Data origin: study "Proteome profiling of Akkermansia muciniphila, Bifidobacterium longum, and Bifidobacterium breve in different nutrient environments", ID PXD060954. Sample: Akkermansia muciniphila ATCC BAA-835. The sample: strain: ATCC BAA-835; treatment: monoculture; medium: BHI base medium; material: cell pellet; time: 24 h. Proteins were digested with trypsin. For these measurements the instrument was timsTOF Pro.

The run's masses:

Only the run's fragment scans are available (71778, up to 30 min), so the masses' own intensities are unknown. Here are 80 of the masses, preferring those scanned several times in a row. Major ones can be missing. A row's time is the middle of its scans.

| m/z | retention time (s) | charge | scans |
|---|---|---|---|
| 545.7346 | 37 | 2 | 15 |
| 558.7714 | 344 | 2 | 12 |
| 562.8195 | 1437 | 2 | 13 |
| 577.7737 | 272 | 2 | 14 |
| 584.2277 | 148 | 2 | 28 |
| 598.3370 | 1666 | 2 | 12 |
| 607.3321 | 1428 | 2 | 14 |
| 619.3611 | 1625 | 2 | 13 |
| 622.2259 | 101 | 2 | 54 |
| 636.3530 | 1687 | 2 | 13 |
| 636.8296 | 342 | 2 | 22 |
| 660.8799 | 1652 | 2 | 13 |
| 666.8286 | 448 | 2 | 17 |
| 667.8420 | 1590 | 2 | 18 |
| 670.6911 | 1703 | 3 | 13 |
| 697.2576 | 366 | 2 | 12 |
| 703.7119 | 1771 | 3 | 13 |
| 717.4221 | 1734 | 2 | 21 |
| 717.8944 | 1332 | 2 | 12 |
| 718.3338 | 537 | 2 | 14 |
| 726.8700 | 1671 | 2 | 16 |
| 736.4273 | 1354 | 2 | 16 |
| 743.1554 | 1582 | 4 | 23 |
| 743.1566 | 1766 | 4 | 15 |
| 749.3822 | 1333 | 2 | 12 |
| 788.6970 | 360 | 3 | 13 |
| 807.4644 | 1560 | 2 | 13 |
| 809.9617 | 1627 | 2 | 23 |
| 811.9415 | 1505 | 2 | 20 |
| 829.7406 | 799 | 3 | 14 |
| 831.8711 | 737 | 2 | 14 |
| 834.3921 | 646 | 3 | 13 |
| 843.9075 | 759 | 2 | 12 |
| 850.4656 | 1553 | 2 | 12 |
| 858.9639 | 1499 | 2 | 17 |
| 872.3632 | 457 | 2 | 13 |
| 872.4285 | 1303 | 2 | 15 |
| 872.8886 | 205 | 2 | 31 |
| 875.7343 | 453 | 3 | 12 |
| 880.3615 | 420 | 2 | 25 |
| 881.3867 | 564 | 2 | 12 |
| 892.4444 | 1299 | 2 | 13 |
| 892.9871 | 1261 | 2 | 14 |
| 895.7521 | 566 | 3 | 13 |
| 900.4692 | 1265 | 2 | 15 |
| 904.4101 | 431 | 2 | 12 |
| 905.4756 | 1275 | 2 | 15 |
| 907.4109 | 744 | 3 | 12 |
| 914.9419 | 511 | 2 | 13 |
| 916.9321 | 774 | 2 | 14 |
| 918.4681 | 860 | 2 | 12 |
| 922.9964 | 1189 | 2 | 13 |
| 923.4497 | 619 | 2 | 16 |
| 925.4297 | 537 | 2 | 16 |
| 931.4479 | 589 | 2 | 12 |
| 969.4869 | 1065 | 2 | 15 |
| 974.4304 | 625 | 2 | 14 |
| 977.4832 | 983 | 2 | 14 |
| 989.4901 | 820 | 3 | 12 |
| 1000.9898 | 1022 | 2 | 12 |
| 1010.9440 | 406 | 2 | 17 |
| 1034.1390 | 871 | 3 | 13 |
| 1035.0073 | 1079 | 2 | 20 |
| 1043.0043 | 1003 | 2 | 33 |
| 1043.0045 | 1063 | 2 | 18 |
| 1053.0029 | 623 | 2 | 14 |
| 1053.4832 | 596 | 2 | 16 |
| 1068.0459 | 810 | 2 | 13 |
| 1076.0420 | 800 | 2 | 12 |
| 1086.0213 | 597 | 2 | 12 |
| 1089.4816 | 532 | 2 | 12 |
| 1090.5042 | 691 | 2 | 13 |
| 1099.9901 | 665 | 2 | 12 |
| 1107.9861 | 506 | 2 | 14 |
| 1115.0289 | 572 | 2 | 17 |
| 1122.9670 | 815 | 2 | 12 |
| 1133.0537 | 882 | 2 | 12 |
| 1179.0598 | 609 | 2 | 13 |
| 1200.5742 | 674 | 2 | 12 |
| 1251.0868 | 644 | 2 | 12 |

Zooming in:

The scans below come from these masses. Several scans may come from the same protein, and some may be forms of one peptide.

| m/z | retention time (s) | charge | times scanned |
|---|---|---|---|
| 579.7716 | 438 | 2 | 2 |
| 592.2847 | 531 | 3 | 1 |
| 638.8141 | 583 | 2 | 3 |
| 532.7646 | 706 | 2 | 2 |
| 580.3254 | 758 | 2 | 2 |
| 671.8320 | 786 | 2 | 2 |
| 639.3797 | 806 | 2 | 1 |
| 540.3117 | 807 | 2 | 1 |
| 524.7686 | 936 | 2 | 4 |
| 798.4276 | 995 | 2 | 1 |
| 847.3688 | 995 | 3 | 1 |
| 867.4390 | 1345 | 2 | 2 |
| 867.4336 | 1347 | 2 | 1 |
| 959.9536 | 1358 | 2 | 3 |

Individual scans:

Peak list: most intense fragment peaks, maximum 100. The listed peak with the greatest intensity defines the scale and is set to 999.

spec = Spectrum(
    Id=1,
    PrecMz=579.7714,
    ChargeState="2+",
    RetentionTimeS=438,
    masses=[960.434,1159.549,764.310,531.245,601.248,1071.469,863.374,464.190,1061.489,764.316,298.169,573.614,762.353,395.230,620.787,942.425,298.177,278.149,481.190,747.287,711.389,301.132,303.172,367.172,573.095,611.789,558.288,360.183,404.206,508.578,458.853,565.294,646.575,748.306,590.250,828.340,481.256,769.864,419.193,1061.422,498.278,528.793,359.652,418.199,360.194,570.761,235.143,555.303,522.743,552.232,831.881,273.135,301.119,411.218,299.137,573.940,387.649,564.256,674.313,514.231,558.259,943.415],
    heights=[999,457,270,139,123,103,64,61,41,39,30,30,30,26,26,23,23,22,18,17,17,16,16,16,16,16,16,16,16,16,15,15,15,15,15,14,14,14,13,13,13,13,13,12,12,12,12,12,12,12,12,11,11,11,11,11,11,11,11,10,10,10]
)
Peaks accounted for: 960.434 y7 | 531.245 y8 2+ | 601.248 y4 | 863.374 y6 | 464.190 y3 | 1061.489 y8 | 764.316 y5 | 395.230 b4 | 942.425 y7-H2O | 298.177 int TPV | 278.149 b3-H2O | 747.287 y5-NH3 | 301.132 y4 2+ | 558.288 b5 | 419.193 b7-H2O 2+ | 360.194 int PVY | 570.761 precursor-H2O 2+ | 943.415 y7-NH3
Proposed sequence: PTPVYHC(+57.02)ER (99%)

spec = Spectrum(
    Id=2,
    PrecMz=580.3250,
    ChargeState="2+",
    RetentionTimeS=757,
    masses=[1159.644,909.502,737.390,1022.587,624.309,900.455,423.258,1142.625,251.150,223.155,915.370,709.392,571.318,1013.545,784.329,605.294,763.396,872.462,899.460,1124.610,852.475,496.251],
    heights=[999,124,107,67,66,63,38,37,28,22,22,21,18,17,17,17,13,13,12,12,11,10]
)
Peaks accounted for: 1159.644 precursor | 909.502 y8 | 737.390 b7 | 1022.587 y9 | 624.309 b6 | 900.455 b8 | 423.258 y3 | 251.150 b2 | 223.155 a2 | 571.318 precursor-H2O 2+ | 1013.545 b9 | 872.462 a8 | 852.475 y7 | 496.251 b5
Proposed sequence: HLGTSQIYLK (99%)

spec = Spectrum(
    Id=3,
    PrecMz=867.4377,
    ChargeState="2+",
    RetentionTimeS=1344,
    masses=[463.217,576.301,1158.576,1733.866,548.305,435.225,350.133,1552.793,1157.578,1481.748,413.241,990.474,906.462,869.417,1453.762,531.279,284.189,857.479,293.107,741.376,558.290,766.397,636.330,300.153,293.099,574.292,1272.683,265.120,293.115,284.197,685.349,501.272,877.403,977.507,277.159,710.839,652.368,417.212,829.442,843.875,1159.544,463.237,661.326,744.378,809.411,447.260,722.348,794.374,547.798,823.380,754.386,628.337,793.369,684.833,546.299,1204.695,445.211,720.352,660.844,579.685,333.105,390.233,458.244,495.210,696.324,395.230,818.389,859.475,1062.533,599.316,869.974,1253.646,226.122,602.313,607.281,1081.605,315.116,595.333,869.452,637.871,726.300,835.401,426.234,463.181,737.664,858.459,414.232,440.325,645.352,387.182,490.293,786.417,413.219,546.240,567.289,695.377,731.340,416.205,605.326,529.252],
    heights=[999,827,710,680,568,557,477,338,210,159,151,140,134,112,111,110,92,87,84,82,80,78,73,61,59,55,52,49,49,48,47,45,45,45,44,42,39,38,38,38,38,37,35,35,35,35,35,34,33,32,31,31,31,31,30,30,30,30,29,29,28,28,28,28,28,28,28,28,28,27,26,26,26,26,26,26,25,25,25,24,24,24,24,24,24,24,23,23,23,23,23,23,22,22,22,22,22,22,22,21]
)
Peaks accounted for: 463.217 b4 | 576.301 b5 | 1158.576 y11 | 1733.866 precursor | 548.305 a5 | 435.225 a4 | 350.133 b3 | 1552.793 b15 | 1481.748 b14 | 990.474 y9 | 1453.762 a14 | 857.479 b8 | 741.376 b14 2+ | 558.290 b5-H2O | 636.330 y12 2+ | 300.153 int EGI | 574.292 y5 | 265.120 a2 | 293.115 b2 | 284.197 int GII | 877.403 y8 | 661.326 y6 | 744.378 b7 | 684.833 b13 2+ | 445.211 b4-H2O | 1253.646 y12-H2O
Proposed sequence: YEGIIPALESSHAIAY (99%)

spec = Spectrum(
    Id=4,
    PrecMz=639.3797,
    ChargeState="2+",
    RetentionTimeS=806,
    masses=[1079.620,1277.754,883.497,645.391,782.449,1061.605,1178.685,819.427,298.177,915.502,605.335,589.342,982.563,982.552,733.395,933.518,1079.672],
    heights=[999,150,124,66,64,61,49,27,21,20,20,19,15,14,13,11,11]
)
Peaks accounted for: 1079.620 y10 | 1277.754 precursor | 883.497 y8 | 645.391 y6 | 782.449 y7 | 1061.605 y10-H2O | 1178.685 y11 | 298.177 int PVT | 605.335 int PVTHGL | 982.563 y9
Proposed sequence: VVPVTHGLQSLK (99%)

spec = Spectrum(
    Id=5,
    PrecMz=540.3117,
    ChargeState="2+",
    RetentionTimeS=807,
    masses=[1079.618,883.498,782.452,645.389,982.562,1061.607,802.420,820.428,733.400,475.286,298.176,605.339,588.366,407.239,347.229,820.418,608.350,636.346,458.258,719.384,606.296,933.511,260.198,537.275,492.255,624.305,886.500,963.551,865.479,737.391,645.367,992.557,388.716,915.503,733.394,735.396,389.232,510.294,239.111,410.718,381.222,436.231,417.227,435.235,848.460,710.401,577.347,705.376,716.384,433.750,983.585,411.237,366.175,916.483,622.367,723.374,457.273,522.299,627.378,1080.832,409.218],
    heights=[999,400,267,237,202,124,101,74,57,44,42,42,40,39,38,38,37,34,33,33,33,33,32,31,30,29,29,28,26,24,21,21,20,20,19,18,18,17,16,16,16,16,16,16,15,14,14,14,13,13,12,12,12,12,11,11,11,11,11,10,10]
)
Compared with scan 4, the neutral mass is about 198.14 Da lighter. Recurring here: that scan's y6, y7, y8 and y9.
Peaks accounted for: 1079.618 precursor | 883.498 y8 | 782.452 y7 | 645.389 y6 | 982.562 y9 | 802.420 b8-H2O | 820.428 b8 | 733.400 b7 | 475.286 y4 | 298.176 b3 | 605.339 b6 | 588.366 y5 | 407.239 a4 | 347.229 y3 | 458.258 y4-NH3 | 933.511 b9 | 260.198 y2 | 492.255 b5 | 865.479 y8-H2O | 915.503 b9-H2O | 239.111 int TH | 410.718 b8 2+ | 436.231 int HGLQ | 417.227 b4-H2O | 435.235 b4 | 577.347 a6 | 916.483 b9-NH3 | 457.273 y4-H2O | 627.378 y6-H2O | 409.218 int THGL
Proposed sequence: PVTHGLQSLK (99%)

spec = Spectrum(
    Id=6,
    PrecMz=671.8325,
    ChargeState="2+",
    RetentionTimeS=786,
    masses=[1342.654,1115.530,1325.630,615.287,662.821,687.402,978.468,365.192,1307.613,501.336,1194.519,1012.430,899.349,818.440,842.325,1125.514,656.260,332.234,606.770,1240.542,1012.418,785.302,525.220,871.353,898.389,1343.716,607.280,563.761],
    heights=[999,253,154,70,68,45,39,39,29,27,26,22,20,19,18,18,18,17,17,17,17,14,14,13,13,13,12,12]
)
Peaks accounted for: 1342.654 precursor | 1115.530 y10 | 615.287 y11 2+ | 662.821 precursor-H2O 2+ | 687.402 y7 | 978.468 y9 | 365.192 b3 | 501.336 y5 | 1012.430 b9 | 899.349 b8 | 818.440 y8 | 842.325 b7 | 1125.514 b10 | 656.260 b5 | 606.770 y11-NH3 2+ | 525.220 b4 | 871.353 a8
Proposed sequence: LNHC(+57.02)MGEGLLAK (99%)

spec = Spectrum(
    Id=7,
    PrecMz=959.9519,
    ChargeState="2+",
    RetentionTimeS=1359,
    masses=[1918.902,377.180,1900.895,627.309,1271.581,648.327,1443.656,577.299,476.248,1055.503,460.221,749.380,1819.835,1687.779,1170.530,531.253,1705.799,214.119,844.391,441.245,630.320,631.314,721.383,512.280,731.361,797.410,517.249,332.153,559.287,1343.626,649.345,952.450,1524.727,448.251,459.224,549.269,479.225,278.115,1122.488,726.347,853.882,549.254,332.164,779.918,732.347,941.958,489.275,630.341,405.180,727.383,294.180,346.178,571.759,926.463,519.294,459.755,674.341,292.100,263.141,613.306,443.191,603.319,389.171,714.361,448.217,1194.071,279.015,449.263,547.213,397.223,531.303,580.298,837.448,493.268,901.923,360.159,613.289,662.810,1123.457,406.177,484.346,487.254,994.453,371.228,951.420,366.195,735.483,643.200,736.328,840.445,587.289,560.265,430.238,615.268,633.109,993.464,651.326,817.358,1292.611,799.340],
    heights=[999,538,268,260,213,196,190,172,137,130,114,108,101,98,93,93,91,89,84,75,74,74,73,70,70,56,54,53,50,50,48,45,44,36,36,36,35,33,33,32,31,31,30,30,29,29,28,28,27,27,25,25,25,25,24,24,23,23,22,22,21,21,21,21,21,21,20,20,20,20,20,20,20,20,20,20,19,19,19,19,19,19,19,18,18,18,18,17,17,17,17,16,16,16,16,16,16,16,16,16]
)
Peaks accounted for: 1918.902 precursor | 377.180 b3 | 627.309 y5 | 1271.581 y11 | 648.327 b6 | 1443.656 y13 | 577.299 b5 | 476.248 b4 | 1055.503 y9 | 749.380 b7 | 1819.835 y16 | 1687.779 y15-H2O | 1170.530 y10 | 1705.799 y15 | 214.119 b2 | 844.391 y15-H2O 2+ | 441.245 y3 | 630.320 b6-H2O | 631.314 b6-NH3 | 721.383 a7 | 512.280 y4 | 731.361 b7-H2O | 797.410 y7 | 559.287 b5-H2O | 1524.727 y14-H2O | 448.251 a4 | 459.224 b4-NH3 | 278.115 int NY | 1122.488 b10 | 732.347 b7-NH3 | 294.180 y2 | 926.463 y8 | 901.923 y16-NH3 2+ | 360.159 b3-NH3 | 662.810 y12-H2O 2+ | 560.265 b5-NH3 | 993.464 b9 | 1292.611 b12
Proposed sequence: VNYVTATDEEAVDAFFK (99%)

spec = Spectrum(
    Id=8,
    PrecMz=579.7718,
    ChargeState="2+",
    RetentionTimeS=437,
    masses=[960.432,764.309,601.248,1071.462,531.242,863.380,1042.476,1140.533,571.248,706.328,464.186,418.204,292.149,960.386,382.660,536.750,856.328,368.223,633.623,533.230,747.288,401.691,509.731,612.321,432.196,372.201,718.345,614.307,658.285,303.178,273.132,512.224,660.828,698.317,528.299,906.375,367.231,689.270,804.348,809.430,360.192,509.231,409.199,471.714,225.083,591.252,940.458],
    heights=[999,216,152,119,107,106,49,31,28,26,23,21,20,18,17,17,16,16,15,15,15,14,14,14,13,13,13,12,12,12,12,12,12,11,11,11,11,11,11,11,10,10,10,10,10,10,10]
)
Same precursor as scan 1 and at about the same time. Shared peaks include that scan's y3, y4, y5, y6, y7 and y8 2+.
Peaks accounted for: 960.432 y7 | 764.309 y5 | 601.248 y4 | 531.242 y8 2+ | 863.380 y6 | 464.186 y3 | 382.660 y5 2+ | 747.288 y5-NH3 | 432.196 y6 2+ | 360.192 int PVY | 471.714 y7-H2O 2+
Proposed sequence: PTPVYHC(+57.02)ER (99%)

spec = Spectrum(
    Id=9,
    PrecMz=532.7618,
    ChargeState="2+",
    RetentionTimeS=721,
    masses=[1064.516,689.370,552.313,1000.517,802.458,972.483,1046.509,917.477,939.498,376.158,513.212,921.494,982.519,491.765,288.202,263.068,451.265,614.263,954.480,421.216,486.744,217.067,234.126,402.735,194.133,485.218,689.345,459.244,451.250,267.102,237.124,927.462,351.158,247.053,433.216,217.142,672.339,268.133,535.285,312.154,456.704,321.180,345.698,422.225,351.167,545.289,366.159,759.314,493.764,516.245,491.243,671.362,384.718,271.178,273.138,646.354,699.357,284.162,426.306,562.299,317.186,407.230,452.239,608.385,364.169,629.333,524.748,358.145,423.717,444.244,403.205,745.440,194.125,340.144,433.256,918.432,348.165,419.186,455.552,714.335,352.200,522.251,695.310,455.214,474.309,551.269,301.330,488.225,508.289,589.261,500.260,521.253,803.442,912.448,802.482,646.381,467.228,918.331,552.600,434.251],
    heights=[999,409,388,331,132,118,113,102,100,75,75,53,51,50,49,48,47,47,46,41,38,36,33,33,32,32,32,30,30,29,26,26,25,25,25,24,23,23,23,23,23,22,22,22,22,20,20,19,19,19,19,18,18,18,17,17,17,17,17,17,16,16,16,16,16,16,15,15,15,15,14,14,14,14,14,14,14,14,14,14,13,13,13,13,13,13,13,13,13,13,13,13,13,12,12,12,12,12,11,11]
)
Peaks accounted for: 1064.516 precursor | 689.370 y5 | 552.313 y4 | 802.458 y6 | 917.477 y7 | 376.158 b3 | 513.212 b4 | 288.202 y2 | 263.068 b2 | 451.265 y3 | 614.263 b5 | 485.218 a4 | 459.244 y7 2+ | 672.339 y5-NH3 | 535.285 y4-NH3 | 312.154 b3-CH4SO | 759.314 b6-H2O | 671.362 y5-H2O | 271.178 y2-NH3 | 358.145 b3-H2O | 433.256 y3-H2O | 352.200 int LHT
Proposed sequence: M(+15.99)DLHTYLR (99%)

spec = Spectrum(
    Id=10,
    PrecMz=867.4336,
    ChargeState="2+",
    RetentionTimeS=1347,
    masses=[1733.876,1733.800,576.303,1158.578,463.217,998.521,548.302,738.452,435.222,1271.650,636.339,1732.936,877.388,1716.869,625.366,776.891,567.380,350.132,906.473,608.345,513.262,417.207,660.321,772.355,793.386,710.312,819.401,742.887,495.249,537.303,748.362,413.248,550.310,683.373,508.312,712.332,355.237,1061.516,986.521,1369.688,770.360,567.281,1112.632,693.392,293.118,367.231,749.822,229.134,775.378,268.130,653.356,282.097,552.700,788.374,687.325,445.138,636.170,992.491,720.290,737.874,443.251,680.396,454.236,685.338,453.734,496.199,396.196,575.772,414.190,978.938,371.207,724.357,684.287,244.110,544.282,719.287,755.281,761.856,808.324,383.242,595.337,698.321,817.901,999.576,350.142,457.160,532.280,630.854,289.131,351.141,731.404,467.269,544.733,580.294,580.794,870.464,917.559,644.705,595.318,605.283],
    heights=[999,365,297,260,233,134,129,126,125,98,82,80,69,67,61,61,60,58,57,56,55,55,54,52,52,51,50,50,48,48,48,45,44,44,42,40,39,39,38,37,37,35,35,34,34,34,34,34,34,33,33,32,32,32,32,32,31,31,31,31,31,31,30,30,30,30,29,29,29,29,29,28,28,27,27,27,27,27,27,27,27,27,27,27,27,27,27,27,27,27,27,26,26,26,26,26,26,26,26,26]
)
Same precursor as scan 3 and at about the same time. Shared peaks include that scan's b2, b3, b4, b5, y8, y11 and y12 2+.
Peaks accounted for: 1733.876 precursor | 576.303 b5 | 1158.578 y11 | 463.217 b4 | 435.222 a4 | 1271.650 y12 | 636.339 y12 2+ | 877.388 y8 | 776.891 b15 2+ | 350.132 b3 | 748.362 y7 | 1061.516 y10 | 986.521 b9 | 293.118 b2
Proposed sequence: YEGIIPALESSHAIAY (99%)

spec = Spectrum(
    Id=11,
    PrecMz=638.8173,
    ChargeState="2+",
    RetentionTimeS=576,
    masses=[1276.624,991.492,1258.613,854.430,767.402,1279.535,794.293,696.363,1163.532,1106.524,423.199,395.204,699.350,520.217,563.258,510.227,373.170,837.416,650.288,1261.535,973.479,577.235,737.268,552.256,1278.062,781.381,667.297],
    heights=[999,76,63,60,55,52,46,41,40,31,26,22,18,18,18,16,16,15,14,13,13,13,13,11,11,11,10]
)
Peaks accounted for: 1276.624 precursor | 991.492 y9 | 854.430 y8 | 767.402 y7 | 696.363 y6 | 1163.532 y11 | 1106.524 y10 | 423.199 b4 | 395.204 y3 | 563.258 b6-H2O | 510.227 b5 | 837.416 y8-NH3 | 650.288 b7-H2O | 973.479 y9-H2O | 781.381 b8
Proposed sequence: LGDHSASITYGR (99%)

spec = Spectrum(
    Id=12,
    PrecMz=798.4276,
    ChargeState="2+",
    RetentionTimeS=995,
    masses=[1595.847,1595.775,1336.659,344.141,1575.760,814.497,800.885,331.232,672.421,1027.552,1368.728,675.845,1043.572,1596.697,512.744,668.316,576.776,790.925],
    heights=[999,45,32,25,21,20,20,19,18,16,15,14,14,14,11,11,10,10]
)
Peaks accounted for: -
Proposed sequence: no confident match

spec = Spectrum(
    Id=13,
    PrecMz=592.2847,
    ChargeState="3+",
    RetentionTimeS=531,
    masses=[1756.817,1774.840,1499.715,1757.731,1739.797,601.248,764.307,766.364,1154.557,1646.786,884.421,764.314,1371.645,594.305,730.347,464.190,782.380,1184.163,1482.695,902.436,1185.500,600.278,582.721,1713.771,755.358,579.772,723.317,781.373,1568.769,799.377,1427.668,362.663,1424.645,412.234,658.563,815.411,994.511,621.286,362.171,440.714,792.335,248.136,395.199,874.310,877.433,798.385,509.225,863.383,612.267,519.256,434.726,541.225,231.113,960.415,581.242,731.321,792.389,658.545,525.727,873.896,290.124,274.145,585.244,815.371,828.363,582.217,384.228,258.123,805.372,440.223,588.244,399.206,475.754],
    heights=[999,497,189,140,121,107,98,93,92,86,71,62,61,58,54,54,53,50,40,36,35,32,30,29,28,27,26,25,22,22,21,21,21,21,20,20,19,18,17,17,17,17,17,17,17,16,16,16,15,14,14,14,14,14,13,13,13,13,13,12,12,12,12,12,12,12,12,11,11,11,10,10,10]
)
Against scan 8, the neutral mass is about 616.30 Da heavier. Shared peaks include that scan's y3, y4, y5 and y6.
Peaks accounted for: 1774.840 precursor | 1499.715 y12 | 601.248 y4 | 1646.786 y13 | 764.314 y5 | 1371.645 y11 | 464.190 y3 | 1482.695 y12-NH3 | 579.772 y9 2+ | 815.411 b7 | 994.511 b9-NH3 | 248.136 a2 | 798.385 b7-NH3 | 863.383 y6 | 258.123 b2-H2O | 399.206 b7-H2O 2+
Proposed sequence: QFQGRPTPVYHC(+57.02)ER (99%)

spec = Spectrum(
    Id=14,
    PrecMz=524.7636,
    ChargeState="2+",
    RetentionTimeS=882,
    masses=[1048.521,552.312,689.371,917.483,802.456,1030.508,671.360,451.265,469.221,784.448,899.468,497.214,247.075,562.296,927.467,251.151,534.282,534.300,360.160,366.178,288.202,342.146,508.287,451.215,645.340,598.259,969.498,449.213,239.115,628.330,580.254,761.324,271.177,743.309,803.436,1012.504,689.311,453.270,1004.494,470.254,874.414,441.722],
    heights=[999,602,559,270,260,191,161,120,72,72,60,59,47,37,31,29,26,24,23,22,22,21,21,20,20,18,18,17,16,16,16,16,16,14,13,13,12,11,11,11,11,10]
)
Compared with scan 9, this peptide measures about 16.00 Da lighter. Shared peaks include that scan's y2, y3, y4, y5, y6 and y7. Moved by the same mass: scan 9's b2 to 247.075, b3 to 360.160, b4 to 497.214, b5 to 598.259.
Peaks accounted for: 1048.521 precursor | 552.312 y4 | 689.371 y5 | 917.483 y7 | 802.456 y6 | 671.360 y5-H2O | 451.265 y3 | 469.221 a4 | 784.448 y6-H2O | 899.468 y7-H2O | 497.214 b4 | 247.075 b2 | 251.151 int LH | 534.300 y4-H2O | 360.160 b3 | 366.178 int DLH | 288.202 y2 | 342.146 b3-H2O | 598.259 b5 | 239.115 int HT | 580.254 b5-H2O | 761.324 b6 | 271.177 y2-NH3 | 743.309 b6-H2O | 874.414 b7
Proposed sequence: MDLHTYLR (99%)

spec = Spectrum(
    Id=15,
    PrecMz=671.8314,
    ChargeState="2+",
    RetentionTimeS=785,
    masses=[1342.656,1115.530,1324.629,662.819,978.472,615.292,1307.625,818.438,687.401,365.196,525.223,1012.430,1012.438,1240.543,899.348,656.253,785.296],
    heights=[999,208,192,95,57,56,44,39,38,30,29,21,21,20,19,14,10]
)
The same precursor as scan 6 and at about the same time. The peaks in common include scan 6's b4, b8, b9, y7, y8, y9, y10 and y11 2+.
Peaks accounted for: 1342.656 precursor | 1115.530 y10 | 662.819 precursor-H2O 2+ | 978.472 y9 | 615.292 y11 2+ | 818.438 y8 | 687.401 y7 | 365.196 b3 | 525.223 b4 | 1012.438 b9 | 899.348 b8
Proposed sequence: LNHC(+57.02)MGEGLLAK (99%)

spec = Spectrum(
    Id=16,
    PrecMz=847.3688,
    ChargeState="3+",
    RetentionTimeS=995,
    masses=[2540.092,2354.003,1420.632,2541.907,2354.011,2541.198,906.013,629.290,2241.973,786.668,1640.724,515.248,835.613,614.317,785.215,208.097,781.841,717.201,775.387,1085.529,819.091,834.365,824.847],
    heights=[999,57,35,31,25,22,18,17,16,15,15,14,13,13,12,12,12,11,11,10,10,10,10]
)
Peaks accounted for: 2540.092 precursor | 2354.003 b20 | 1420.632 b12 | 629.290 b11 2+ | 1640.724 b14 | 515.248 b5 | 824.847 y14 2+
Proposed sequence: GDKDVDYVVEHYGYGEDHQFPA (90%)

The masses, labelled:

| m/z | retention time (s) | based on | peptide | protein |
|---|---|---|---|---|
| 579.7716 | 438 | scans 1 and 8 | PTPVYHC(+57.02)ER | trpB |
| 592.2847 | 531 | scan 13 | QFQGRPTPVYHC(+57.02)ER | trpB |
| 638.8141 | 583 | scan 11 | LGDHSASITYGR | trpB |
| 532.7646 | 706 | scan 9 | M(+15.99)DLHTYLR | trpB |
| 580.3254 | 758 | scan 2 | HLGTSQIYLK | trpB |
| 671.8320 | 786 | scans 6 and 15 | LNHC(+57.02)MGEGLLAK | trpB |
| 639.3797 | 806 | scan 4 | VVPVTHGLQSLK | trpB |
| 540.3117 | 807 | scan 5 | PVTHGLQSLK | trpB |
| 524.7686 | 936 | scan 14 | MDLHTYLR | trpB |
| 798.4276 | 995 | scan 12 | unlabelled | - |
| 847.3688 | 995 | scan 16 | GDKDVDYVVEHYGYGEDHQFPA | trpB |
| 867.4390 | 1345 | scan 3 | YEGIIPALESSHAIAY | trpB |
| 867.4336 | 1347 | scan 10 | YEGIIPALESSHAIAY | trpB |
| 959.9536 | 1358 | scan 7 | VNYVTATDEEAVDAFFK | trpB |

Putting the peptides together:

- Scans 1, 2, 3, 4, 5, 6, 7, 8, 9, 10, 11, 13, 14, 15 and 16: 11 peptides of Tryptophan synthase beta chain (trpB, B2UM74). These scans cover residues 1-8, 59-72, 76-85, 97-108, 165-176, 272-283, 330-346, 350-365 and 386-407 of its 407 residues.